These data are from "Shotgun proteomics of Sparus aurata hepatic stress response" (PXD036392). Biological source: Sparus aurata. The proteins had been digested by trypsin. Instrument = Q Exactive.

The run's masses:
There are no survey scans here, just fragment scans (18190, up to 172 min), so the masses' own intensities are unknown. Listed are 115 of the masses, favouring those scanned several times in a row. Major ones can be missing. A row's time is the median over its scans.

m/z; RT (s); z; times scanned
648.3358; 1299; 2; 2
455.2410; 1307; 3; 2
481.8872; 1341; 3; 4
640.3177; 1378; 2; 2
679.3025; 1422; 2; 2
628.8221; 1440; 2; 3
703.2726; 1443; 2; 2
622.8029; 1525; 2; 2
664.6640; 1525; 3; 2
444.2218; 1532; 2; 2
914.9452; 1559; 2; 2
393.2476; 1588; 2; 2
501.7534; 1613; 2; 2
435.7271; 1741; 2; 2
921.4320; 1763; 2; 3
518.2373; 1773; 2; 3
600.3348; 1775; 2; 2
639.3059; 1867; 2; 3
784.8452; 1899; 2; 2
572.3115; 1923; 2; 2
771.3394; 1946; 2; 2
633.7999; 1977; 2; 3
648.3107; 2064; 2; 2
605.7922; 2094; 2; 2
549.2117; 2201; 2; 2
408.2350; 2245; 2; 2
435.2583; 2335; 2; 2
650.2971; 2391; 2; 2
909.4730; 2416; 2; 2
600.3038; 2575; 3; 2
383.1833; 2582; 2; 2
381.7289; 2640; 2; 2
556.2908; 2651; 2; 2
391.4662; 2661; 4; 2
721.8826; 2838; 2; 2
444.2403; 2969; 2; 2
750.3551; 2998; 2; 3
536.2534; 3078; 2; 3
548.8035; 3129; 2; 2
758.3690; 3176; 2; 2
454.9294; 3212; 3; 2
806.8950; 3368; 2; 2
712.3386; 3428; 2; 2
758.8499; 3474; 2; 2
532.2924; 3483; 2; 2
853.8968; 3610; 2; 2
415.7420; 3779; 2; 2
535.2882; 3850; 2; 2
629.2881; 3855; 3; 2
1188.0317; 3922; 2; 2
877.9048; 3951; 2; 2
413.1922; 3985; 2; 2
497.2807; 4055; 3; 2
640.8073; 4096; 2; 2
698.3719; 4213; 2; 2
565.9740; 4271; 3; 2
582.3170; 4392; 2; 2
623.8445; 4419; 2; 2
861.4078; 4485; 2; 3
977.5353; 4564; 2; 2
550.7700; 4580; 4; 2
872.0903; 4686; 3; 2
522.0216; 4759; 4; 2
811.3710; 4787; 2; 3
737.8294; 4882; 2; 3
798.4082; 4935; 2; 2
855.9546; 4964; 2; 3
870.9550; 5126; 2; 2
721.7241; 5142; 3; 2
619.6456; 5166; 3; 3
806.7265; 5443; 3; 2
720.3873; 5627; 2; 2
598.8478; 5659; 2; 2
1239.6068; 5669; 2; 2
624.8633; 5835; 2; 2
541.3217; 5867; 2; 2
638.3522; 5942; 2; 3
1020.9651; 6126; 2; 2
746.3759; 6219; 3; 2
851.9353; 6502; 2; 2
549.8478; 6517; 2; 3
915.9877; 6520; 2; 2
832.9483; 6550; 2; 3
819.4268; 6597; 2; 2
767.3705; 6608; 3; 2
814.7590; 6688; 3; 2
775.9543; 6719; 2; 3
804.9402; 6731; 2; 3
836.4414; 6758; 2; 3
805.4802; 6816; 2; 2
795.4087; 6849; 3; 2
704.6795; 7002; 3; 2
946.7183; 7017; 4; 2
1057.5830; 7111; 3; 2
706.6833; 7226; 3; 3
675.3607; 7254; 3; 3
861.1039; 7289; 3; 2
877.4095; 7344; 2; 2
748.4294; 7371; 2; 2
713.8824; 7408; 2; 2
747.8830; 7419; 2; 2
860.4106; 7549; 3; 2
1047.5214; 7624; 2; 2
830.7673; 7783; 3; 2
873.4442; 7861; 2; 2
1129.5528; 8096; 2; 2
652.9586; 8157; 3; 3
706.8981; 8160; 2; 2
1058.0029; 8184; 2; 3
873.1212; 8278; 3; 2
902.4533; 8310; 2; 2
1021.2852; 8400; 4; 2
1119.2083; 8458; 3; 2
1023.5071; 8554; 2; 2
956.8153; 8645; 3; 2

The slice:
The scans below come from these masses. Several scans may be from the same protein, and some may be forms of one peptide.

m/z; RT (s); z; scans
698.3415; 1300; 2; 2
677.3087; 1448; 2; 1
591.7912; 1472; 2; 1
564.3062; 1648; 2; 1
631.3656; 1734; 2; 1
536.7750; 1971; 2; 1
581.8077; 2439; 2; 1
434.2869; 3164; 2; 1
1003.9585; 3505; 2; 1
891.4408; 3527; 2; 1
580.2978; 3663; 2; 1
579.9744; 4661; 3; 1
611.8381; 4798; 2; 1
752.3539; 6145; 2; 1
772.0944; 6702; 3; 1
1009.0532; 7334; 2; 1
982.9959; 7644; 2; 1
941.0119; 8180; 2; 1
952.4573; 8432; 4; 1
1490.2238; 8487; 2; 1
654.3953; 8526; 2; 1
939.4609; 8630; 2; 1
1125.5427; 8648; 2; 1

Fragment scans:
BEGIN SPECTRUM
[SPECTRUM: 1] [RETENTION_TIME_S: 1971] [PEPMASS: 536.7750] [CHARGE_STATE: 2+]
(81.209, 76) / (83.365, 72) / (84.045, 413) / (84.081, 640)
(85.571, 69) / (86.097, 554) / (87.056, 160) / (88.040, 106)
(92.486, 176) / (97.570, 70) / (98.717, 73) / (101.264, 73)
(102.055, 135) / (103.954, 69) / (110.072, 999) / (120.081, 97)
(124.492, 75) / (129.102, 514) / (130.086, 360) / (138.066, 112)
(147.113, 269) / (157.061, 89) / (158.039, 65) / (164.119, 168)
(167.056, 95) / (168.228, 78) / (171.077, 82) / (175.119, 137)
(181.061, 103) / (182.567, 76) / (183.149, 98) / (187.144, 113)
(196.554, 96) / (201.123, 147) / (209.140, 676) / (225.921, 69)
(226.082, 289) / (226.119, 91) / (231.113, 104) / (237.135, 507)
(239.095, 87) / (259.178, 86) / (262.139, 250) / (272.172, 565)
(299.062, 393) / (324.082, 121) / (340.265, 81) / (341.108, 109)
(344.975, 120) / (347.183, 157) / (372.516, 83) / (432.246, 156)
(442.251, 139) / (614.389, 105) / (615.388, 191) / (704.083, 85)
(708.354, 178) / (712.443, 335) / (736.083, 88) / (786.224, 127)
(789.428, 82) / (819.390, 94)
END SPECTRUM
Sequences that fit: {"HVQFEGLDK": "99%"}
Protein: Sulfite oxidase, mitochondrial (SUOX, A0A671Y9Y1)
Peak assignments: immonium E-H2O (84.045), immonium K-NH3 (84.081), immonium L/I (86.097), immonium D (88.040), immonium E (102.055), immonium H (110.072), immonium F (120.081), y1-H2O (129.102), y1-NH3 (130.086), y1 (147.113), a2 (209.140), b2 (237.135), y2 (262.139), b3-H2O (347.183), y4 (432.246), y6 (708.354), y7-NH3 (819.390)

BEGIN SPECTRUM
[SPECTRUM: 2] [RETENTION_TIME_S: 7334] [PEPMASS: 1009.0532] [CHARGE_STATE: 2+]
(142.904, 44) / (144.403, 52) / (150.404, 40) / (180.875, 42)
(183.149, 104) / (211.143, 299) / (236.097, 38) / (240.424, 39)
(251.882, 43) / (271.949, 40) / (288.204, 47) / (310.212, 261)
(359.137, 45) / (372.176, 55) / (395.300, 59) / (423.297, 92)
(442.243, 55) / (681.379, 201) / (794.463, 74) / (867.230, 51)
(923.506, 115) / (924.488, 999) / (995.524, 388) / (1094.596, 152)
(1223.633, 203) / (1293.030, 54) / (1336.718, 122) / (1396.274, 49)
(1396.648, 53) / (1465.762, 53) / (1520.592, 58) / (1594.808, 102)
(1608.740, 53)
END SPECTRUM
Sequences that fit: not identified

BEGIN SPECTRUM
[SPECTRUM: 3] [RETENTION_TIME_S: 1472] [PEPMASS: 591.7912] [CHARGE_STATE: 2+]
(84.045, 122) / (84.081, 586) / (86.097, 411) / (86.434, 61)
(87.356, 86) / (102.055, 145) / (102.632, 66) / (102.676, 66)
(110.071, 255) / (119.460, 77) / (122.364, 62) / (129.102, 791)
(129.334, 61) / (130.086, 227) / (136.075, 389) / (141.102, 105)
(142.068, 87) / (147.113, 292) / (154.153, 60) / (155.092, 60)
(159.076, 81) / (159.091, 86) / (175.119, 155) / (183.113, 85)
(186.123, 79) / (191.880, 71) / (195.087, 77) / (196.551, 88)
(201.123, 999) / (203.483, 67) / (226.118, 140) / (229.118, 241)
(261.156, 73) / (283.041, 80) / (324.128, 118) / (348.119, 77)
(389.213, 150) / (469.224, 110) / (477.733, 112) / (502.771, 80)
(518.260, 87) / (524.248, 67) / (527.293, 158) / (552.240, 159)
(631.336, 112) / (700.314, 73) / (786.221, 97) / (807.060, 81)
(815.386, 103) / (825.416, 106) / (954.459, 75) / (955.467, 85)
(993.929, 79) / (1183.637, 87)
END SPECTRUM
Sequences that fit: {"DIEGHIEGANK": "99%"}
Protein: Myosin heavy chain 10 (MYH10, A0A671UJA6)
Peak assignments: immonium E-H2O (84.045), immonium K-NH3 (84.081), immonium L/I (86.097), immonium E (102.055), immonium H (110.071), y1-H2O (129.102), y1-NH3 (130.086), y1 (147.113), int GH (195.087), a2 (201.123), b2 (229.118), y2 (261.156), int EGH (324.128), y4 (389.213), y9-NH3++ (469.224), y9++ (477.733), y5 (518.260), a5 (524.248), b5 (552.240), y6 (631.336), y8 (825.416), y9 (954.459), y9 13C (955.467)

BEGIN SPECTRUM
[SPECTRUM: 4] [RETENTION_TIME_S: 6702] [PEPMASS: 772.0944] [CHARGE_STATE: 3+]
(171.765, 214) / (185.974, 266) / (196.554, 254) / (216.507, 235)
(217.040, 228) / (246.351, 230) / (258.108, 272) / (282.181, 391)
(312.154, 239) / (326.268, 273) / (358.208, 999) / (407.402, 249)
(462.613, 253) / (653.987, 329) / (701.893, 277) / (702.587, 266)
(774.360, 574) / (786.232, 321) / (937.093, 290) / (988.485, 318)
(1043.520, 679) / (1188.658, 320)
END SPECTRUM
Sequences that fit: {"LSVLSPHPIAPTLTLDSVDPNK": "60%"}
Protein: Zgc:136858 (zgc:136858, A0A671VCB2), if the peptide is right
Peak assignments: b3-H2O (282.181), int VDP (312.154), y3 (358.208), y7 (774.360), y9 (988.485)

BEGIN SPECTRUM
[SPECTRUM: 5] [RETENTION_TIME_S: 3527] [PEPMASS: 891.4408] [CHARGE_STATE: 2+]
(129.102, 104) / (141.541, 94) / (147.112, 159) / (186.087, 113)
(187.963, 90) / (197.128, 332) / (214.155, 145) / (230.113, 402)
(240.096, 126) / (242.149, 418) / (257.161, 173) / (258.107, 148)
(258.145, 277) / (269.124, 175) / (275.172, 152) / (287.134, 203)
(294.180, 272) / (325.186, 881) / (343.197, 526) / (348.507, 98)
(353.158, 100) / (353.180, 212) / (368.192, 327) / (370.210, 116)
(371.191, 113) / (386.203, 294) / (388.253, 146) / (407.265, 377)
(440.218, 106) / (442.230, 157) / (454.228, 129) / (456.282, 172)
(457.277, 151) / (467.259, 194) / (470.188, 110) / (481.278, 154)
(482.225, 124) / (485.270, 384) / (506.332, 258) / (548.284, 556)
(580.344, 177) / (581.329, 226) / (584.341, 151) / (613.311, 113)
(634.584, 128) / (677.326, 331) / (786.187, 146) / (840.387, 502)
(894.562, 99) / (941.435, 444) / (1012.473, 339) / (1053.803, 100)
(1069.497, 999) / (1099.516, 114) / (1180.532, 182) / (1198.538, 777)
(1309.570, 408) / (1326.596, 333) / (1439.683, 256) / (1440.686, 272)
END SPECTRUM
Sequences that fit: {"ITQLQEGATYEC(cam)IQK": "75%"}
Peak assignments: y1-H2O (129.102), y1 (147.112), b2-H2O (197.128), int QL-CO (214.155), int TQ (230.113), int QE-H2O (240.096), int QL (242.149), y2-H2O (257.161), int QE (258.107), y2-NH3 (258.145), y2 (275.172), b3-H2O (325.186), b3 (343.197), int LQE-H2O (353.180), int QLQ (370.210), int LQE (371.191), y3 (388.253), b4 (456.282), y4 (548.284), b5 (584.341), y5 (677.326), y6 (840.387), y7 (941.435), y8 (1012.473), y9 (1069.497), y10-H2O (1180.532), y10 (1198.538), y11-NH3 (1309.570), y11 (1326.596), y12 (1439.683), y12 13C (1440.686)

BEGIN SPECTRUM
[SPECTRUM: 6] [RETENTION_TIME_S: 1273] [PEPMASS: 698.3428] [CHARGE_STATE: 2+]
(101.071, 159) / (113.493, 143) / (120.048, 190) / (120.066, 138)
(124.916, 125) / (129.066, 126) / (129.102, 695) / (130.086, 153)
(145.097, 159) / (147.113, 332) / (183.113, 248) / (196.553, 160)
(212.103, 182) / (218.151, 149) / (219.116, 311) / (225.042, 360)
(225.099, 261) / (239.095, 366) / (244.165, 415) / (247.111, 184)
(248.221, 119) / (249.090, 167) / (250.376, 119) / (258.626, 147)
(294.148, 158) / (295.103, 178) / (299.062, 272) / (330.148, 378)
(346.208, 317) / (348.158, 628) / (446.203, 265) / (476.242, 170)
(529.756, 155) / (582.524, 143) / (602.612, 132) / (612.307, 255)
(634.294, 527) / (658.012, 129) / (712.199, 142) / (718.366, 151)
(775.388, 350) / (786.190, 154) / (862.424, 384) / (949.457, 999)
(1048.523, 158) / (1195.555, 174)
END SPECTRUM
Sequences that fit: {"VTM(ox)VSSGGSEVGAAK": "99%"}
Protein: Flotillin (FLOT1, A0A671YMW0)
Peak assignments: y1-H2O (129.102), y1-NH3 (130.086), y1 (147.113), b2-H2O (183.113), y2 (218.151), b3-H2O (330.148), y4 (346.208), b3 (348.158), y8 (718.366), y9 (775.388), y10 (862.424), y11 (949.457), y12 (1048.523), y13 (1195.555)

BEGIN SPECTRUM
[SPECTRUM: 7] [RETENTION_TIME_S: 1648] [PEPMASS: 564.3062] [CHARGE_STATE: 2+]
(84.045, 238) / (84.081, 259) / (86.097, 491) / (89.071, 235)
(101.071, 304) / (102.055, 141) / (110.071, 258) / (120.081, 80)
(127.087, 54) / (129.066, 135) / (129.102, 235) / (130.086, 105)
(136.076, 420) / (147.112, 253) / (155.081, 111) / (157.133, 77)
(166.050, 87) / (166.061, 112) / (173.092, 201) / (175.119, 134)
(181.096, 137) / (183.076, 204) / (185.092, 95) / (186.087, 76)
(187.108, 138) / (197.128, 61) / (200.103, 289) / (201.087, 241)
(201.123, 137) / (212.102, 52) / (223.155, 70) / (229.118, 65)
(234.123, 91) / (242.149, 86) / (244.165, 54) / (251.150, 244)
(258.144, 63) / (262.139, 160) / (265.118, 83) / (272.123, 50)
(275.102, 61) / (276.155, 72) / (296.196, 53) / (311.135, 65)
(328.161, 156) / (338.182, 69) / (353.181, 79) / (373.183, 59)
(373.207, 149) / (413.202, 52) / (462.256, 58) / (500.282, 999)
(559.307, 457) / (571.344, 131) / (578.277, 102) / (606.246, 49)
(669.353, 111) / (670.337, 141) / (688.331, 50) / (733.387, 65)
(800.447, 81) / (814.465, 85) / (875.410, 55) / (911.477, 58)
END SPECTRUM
Sequences that fit: {"GAGQSGVPVVEK": "99%"}
Protein: protein-ribulosamine 3-kinase (FN3KRP, A0A671YZP9)
Peak assignments: immonium E-H2O (84.045), immonium K-NH3 (84.081), a2 (101.071), immonium E (102.055), b2 (129.066), y1-H2O (129.102), y1-NH3 (130.086), y1 (147.112), b3 (186.087), y2-H2O (258.144), y2 (276.155), int VPV (296.196), y10++ (500.282), y5 (571.344), y8 (814.465)

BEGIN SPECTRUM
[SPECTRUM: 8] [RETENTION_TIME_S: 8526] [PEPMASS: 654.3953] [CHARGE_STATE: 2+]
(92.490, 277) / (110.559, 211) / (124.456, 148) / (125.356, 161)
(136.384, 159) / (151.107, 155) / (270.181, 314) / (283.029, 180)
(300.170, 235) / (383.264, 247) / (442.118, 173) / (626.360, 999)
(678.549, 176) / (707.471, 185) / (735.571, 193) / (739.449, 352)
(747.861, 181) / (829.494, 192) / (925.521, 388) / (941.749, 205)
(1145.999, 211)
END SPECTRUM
Sequences that fit: {"GVLLWIPLSPGR": "90%"}
Protein: Phosphoribosylformylglycinamidine synthase (PFAS, A0A671VX58)
Peak assignments: b3 (270.181), int LW (300.170), b4 (383.264), y6 (626.360), y7 (739.449), y8 (925.521)

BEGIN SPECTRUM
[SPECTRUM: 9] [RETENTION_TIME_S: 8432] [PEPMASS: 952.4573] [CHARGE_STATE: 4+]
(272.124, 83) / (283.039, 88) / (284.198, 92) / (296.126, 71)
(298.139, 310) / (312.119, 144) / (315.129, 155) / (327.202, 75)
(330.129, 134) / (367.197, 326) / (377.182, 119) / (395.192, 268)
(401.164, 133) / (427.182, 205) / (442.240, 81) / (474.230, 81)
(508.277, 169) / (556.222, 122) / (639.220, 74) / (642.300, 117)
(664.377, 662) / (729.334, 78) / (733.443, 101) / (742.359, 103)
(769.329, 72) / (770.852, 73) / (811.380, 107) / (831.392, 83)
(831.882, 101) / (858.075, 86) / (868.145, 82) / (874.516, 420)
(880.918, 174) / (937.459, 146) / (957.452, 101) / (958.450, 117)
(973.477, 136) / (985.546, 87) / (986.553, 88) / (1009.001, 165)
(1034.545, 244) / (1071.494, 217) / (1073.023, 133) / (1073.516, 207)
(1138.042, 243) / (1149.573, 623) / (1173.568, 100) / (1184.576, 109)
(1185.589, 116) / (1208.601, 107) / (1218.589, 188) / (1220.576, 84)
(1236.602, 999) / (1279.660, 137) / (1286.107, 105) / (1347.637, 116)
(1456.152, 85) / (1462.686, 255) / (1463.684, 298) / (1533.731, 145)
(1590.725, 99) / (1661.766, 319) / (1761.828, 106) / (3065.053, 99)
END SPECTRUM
Sequences that fit: none found

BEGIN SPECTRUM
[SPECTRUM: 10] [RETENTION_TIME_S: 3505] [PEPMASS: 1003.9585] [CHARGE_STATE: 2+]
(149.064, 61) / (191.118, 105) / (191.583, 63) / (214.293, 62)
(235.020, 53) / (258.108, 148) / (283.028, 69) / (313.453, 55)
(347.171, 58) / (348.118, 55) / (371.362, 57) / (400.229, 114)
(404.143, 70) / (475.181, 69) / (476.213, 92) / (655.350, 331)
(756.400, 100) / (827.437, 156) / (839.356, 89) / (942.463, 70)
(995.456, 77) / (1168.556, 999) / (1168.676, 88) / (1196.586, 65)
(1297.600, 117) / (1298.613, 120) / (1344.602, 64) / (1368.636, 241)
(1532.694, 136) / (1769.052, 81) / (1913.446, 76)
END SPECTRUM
Sequences that fit: {"AFQEYAEPEDATPASPQR": "99%"}
Protein: Dynein light intermediate chain (DYNC1LI2, A0A671TMC1)
Peak assignments: a2 (191.118), int QE (258.108), b3 (347.171), y3 (400.229), b4 (476.213), y6 (655.350), y7 (756.400), y8 (827.437), b7 (839.356), y9 (942.463), y11 (1168.556), y12 (1297.600), y12 13C (1298.613), y13 (1368.636)

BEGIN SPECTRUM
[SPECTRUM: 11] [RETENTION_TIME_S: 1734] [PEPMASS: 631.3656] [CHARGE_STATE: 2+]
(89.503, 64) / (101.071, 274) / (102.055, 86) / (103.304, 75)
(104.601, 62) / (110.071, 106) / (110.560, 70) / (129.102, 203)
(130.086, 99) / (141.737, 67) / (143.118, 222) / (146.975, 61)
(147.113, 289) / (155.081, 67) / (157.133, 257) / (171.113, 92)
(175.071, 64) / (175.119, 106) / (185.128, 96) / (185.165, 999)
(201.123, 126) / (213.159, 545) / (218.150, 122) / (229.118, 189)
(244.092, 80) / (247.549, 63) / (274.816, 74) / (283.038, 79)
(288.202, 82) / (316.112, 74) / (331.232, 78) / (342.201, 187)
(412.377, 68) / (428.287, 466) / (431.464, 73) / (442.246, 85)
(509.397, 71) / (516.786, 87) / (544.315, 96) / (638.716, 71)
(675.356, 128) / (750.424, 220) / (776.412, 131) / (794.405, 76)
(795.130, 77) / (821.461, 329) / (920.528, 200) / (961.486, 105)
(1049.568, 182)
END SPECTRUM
Sequences that fit: {"IVEVAANHPLAK": "99%"}
Protein: AB hydrolase-1 domain-containing protein (A0A671WL38)
Peak assignments: immonium E (102.055), immonium H (110.071), y1-H2O (129.102), y1-NH3 (130.086), int VA-CO (143.118), y1 (147.113), int LA-CO (157.133), int VA (171.113), int LA (185.128), a2 (185.165), y2-NH3 (201.123), b2 (213.159), y2 (218.150), int VE (229.118), y3 (331.232), b3 (342.201), y4 (428.287), y7 (750.424), y8 (821.461), y9 (920.528), y10 (1049.568)

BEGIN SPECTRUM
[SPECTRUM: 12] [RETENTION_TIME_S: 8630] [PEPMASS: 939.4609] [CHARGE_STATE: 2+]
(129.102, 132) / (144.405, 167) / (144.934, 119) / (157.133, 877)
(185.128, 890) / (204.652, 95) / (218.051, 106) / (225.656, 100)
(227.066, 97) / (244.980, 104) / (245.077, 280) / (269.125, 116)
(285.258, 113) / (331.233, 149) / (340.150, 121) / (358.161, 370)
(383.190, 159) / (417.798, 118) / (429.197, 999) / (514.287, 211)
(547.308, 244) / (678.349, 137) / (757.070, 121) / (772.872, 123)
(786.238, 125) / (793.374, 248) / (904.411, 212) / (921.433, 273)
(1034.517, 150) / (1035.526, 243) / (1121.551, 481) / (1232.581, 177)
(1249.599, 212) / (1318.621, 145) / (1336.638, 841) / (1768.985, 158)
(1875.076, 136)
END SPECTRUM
Sequences that fit: {"ALEDISQSIQDMTDALK": "99%"}
Protein: Indoleamine 2,3-dioxygenase 1 (ido1, A0A671VJC2)
Peak assignments: y1-H2O (129.102), a2 (157.133), b2 (185.128), int ED-H2O (227.066), int ED (245.077), y3 (331.233), int LED-H2O (340.150), int LED (358.161), b4 (429.197), y5 (547.308), y6 (678.349), y7 (793.374), y8-NH3 (904.411), y8 (921.433), y9 (1034.517), y10 (1121.551), y11-NH3 (1232.581), y11 (1249.599), y12-H2O (1318.621), y12 (1336.638)

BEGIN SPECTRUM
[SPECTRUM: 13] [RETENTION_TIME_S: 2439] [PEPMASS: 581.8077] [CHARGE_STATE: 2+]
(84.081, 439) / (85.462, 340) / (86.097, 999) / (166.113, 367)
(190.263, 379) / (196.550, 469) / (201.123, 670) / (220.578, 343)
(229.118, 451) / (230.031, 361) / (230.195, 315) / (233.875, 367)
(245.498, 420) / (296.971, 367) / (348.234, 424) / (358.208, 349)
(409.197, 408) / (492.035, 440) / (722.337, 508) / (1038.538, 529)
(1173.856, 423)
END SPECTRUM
Sequences that fit: {"EVLVYNSPGGK": "90%"}
Protein: Farnesyl pyrophosphate synthase (FDPS, A0A671WL43)
Peak assignments: immonium K-NH3 (84.081), immonium L/I (86.097), a2 (201.123), b2 (229.118), y4 (358.208), y7 (722.337)

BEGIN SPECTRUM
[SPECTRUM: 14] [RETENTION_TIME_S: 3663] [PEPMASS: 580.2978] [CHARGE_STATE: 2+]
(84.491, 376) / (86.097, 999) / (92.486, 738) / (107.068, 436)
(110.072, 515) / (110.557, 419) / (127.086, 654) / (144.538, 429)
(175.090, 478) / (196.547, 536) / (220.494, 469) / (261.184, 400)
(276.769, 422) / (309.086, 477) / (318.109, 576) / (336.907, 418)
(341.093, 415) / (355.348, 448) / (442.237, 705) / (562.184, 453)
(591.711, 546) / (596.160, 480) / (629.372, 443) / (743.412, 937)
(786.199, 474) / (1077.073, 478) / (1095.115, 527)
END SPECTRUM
Sequences that fit: {"AMDVNGLAAAAR": "90%"}
Protein: Vacuolar proton pump subunit B (atp6v1ba, A0A671UXZ1)
Peak assignments: immonium L/I (86.097), a2 (175.090), b3 (318.109), y5-NH3 (442.237), y7 (629.372), y8 (743.412)

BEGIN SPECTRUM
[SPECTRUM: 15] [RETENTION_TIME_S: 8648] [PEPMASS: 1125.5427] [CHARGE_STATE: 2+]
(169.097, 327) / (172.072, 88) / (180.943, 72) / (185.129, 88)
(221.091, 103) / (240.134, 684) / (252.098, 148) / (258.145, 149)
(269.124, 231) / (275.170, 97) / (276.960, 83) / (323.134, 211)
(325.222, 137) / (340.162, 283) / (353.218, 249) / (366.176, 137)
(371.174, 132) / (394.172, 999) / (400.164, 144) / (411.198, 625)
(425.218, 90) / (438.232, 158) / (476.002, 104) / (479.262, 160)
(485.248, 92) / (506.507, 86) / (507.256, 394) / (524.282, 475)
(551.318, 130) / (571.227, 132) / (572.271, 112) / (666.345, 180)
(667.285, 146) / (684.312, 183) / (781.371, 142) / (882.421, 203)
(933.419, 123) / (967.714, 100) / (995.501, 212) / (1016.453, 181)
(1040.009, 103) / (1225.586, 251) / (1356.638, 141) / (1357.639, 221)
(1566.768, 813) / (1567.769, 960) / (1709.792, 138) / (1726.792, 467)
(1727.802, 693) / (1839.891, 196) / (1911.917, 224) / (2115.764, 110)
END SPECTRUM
Sequences that fit: {"GNPAAIC(cam)PLMTELTDDLYQK": "98%"}
Protein: Phenazine biosynthesis like protein domain containing (PBLD, A0A671YQH4)
Peak assignments: int PA (169.097), b2 (172.072), int AI (185.129), int PAA (240.134), b3-NH3 (252.098), y2-NH3 (258.145), b3 (269.124), y2 (275.170), b4-NH3 (323.134), b4 (340.162), int PAAI (353.218), int IC(cam)P (371.174), b5-NH3 (394.172), b5 (411.198), y3 (438.232), b6-NH3 (507.256), b6 (524.282), y4 (551.318), int PLMTE (572.271), y5 (666.345), b7-NH3 (667.285), b7 (684.312), b8 (781.371), y7 (882.421), y8 (995.501), y18++ (1040.009), y10 (1225.586), y11 (1356.638), y11 13C (1357.639), y13 (1566.768), y13 13C (1567.769), y14 (1726.792), y14 13C (1727.802), y15 (1839.891)

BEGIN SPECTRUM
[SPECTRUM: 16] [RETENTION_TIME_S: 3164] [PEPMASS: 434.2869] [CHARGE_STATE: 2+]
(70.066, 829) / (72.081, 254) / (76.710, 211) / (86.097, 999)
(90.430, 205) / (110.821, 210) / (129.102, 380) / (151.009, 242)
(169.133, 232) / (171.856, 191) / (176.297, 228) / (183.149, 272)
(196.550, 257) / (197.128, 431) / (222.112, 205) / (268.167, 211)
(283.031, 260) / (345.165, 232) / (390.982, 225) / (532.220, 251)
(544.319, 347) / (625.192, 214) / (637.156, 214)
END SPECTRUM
Sequences that fit: {"KATPLLPK": "60%"}
Protein: DNA helicase (ATRX, A0A671WTN9), if the peptide is right
Peak assignments: immonium P (70.066), immonium L/I (86.097), y1-H2O (129.102)

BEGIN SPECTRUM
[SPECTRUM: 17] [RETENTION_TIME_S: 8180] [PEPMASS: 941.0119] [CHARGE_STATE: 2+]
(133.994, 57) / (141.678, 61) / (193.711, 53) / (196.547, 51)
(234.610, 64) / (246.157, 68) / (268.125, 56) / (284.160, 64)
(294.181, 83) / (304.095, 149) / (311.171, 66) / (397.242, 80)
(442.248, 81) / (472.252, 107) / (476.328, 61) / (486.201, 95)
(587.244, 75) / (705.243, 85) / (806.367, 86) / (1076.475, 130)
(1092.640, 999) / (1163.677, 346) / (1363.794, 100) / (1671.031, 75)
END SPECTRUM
Sequences that fit: {"MGDLTSIAPPVTLLPEAR": "90%"}
Protein: 2-hydroxyacyl-CoA lyase 1 (HACL1, A0A671UPI0)
Peak assignments: y2 (246.157), int PPV (294.181), b3 (304.095), y4 (472.252), b6-H2O (587.244), y10 (1092.640), y11 (1163.677), y13 (1363.794)

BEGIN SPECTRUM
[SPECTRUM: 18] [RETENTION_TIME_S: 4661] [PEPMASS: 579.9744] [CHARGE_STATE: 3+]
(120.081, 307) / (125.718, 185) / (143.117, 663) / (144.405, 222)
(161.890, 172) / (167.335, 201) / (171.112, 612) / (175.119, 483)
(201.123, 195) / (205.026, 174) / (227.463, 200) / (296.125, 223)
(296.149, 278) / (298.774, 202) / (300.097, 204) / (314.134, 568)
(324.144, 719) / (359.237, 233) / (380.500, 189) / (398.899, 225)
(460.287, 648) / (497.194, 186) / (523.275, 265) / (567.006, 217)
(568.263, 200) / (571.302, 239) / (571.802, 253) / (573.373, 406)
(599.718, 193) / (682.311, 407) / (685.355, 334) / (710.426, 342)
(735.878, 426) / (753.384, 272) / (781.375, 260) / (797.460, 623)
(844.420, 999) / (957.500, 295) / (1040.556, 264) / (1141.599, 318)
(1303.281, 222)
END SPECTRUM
Sequences that fit: {"GLPTDITNESHLTAIR": "99%"}
Protein: Glycogen debranching enzyme (AGL, A0A671UB96)
Peak assignments: a2 (143.117), b2 (171.112), y1 (175.119), int PTD-H2O (296.125), int PTD (314.134), y3 (359.237), y4 (460.287), y14+++ (523.275), y10++ (571.302), y10++ 13C (571.802), y5 (573.373), y12++ (685.355), y6 (710.426), y13++ (735.878), y7 (797.460), y9 (1040.556), y10 (1141.599)

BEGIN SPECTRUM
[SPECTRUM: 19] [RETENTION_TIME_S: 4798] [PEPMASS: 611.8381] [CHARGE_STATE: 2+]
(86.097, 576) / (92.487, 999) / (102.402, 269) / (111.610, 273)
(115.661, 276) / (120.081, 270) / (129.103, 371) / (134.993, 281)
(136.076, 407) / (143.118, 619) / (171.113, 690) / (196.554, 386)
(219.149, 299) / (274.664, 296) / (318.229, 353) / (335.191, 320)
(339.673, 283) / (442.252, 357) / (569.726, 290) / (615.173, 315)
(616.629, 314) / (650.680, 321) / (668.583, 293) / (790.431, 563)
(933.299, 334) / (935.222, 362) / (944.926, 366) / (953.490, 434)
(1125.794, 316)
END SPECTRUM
Sequences that fit: {"GIVYDTGGLSIK": "90%"}
Protein: Aminopeptidase like 1 (NPEPL1, A0A671YI76)
Peak assignments: immonium L/I (86.097), y1-H2O (129.103), immonium Y (136.076), a2 (143.118), b2 (171.113), y8 (790.431), y9 (953.490)

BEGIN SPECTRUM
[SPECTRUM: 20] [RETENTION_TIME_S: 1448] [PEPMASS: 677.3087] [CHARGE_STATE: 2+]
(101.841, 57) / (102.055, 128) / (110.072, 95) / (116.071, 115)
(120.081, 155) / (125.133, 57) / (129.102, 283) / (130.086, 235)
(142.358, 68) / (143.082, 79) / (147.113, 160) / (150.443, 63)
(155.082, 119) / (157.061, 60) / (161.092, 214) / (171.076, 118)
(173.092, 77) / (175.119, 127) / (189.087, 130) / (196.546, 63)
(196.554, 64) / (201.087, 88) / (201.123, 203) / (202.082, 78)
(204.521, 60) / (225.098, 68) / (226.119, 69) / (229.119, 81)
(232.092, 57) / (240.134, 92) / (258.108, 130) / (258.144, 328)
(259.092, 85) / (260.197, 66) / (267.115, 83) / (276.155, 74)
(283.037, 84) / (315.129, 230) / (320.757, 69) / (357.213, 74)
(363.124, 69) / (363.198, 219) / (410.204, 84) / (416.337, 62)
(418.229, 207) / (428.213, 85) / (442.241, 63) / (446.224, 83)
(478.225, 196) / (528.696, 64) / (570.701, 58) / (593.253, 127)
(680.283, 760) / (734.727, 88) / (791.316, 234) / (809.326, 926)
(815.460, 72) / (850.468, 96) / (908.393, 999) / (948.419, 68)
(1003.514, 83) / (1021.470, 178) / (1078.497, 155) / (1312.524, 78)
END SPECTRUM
Sequences that fit: {"TSSGLVESDDTSR": "99%"}
Protein: C3/C5 convertase (LOC115594248, A0A671VIF6)
Peak assignments: immonium E (102.055), a2 (161.092), b2-H2O (171.076), y1 (175.119), b2 (189.087), int VE-CO (201.123), int VE (229.119), int SSG (232.092), int SGL-H2O (240.134), b3-H2O (258.108), int SGL (258.144), b4-H2O (315.129), int SGLV (357.213), y3 (363.198), a5 (418.229), b5-H2O (428.213), b5 (446.224), y4 (478.225), y5 (593.253), y6 (680.283), y7-H2O (791.316), y7 (809.326), y8 (908.393), y9 (1021.470), y10 (1078.497)

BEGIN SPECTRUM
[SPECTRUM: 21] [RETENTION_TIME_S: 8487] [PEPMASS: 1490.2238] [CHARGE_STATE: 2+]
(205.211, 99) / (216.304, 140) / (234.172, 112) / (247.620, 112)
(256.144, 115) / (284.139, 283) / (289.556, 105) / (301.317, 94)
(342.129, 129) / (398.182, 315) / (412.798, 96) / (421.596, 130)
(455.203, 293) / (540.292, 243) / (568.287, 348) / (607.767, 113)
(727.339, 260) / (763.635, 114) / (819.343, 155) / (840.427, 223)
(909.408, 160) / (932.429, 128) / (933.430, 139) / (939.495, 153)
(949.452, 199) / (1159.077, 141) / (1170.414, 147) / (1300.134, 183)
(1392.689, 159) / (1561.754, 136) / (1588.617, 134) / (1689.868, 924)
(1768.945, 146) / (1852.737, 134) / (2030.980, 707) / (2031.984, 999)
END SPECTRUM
Sequences that fit: {"YFAPWNGIPEDPVTGSAHTVLGSYWSK": "60%"}
Protein: Phenazine biosynthesis like protein domain containing (PBLD, A0A671YQH4), if the peptide is right
Peak assignments: int PED (342.129), int PWN (398.182), int PWNG (455.203), int PWNGI (568.287), y6 (727.339), b7-NH3 (819.343), y7 (840.427), b8-NH3 (932.429), b8-NH3 13C (933.430), y8 (939.495), b8 (949.452), y13 (1392.689), y16 (1689.868), y19 (2030.980), y19 13C (2031.984)

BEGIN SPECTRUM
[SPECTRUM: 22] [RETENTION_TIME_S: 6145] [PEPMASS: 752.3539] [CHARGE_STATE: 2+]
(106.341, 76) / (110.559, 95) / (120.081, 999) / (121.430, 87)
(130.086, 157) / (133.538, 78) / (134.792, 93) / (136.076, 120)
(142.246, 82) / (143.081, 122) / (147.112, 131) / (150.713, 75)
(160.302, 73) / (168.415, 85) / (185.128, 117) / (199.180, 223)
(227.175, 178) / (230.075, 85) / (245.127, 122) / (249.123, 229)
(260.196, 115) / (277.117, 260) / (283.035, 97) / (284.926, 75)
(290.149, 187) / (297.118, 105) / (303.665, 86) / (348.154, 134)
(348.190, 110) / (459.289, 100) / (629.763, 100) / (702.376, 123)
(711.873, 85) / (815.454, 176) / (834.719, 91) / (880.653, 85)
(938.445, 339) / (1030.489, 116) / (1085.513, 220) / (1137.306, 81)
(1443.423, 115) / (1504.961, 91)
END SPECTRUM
Sequences that fit: {"AAFEFSETETMLK": "99%"}
Protein: Leukotriene A(4) hydrolase (LTA4H, A0A671UFN3)
Peak assignments: immonium F (120.081), y1-NH3 (130.086), b2 (143.081), y1 (147.112), y2 (260.196), b3 (290.149), int AFE (348.154), y8 (938.445), y9 (1085.513)

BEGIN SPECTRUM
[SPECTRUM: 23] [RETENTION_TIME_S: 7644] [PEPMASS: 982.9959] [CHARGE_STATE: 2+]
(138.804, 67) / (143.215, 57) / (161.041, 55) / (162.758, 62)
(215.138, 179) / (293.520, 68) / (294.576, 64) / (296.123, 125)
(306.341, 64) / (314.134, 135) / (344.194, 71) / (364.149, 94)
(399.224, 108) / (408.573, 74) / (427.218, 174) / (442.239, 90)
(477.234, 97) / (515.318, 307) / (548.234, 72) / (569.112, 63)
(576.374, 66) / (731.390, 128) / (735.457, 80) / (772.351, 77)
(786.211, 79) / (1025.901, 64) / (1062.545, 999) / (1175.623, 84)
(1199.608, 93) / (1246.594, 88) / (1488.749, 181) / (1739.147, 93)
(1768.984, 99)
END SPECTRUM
Sequences that fit: {"LTFDPSEIPSFSEPTAVK": "90%"}
Protein: Phosphoribosylformylglycinamidine synthase (PFAS, A0A671VX58)
Peak assignments: b2 (215.138), int PSE-H2O (296.123), int PSE (314.134), b3-H2O (344.194), int TFD (364.149), int PSEI (427.218), b4 (477.234), y5 (515.318), int PSFSE (548.234), y7 (731.390), b7-H2O (772.351), y10 (1062.545), y11 (1175.623), y14 (1488.749)

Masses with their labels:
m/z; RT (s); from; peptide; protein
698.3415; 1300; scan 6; VTM(ox)VSSGGSEVGAAK; FLOT1
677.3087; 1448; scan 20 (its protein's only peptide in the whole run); TSSGLVESDDTSR; C3/C5 convertase (A0A671VIF6) (rests on one peptide)
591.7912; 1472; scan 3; DIEGHIEGANK; MYH10
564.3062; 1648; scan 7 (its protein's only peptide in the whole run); GAGQSGVPVVEK; FN3KRP (rests on one peptide)
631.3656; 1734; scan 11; IVEVAANHPLAK; AB hydrolase-1 domain-containing protein (A0A671WL38)
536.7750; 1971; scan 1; HVQFEGLDK; SUOX
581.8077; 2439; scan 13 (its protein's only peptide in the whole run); EVLVYNSPGGK; FDPS (rests on one peptide)
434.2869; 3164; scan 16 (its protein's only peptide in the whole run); KATPLLPK (uncertain); ATRX, if the peptide is right (rests on one peptide)
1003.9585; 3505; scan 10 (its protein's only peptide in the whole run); AFQEYAEPEDATPASPQR; DYNC1LI2 (rests on one peptide)
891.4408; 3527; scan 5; ITQLQEGATYEC(cam)IQK (uncertain); -
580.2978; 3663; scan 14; AMDVNGLAAAAR; atp6v1ba
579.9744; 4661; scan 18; GLPTDITNESHLTAIR; AGL
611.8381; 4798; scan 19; GIVYDTGGLSIK; NPEPL1
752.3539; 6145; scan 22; AAFEFSETETMLK; LTA4H
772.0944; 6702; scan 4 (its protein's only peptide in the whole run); LSVLSPHPIAPTLTLDSVDPNK (uncertain); Zgc:136858 (A0A671VCB2), if the peptide is right (rests on one peptide)
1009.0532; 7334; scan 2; no label; -
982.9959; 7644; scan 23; LTFDPSEIPSFSEPTAVK; PFAS
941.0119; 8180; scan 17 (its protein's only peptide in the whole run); MGDLTSIAPPVTLLPEAR; HACL1 (rests on one peptide)
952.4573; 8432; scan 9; no label; -
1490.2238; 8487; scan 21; YFAPWNGIPEDPVTGSAHTVLGSYWSK (uncertain); PBLD, if the peptide is right
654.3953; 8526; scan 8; GVLLWIPLSPGR; PFAS
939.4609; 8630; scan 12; ALEDISQSIQDMTDALK; ido1
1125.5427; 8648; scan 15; GNPAAIC(cam)PLMTELTDDLYQK; PBLD

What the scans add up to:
- Scans 8 and 23: 2 peptides of Phosphoribosylformylglycinamidine synthase (PFAS, A0A671VX58). These scans cover residues 904-915 and 1100-1117 of its 1382 residues.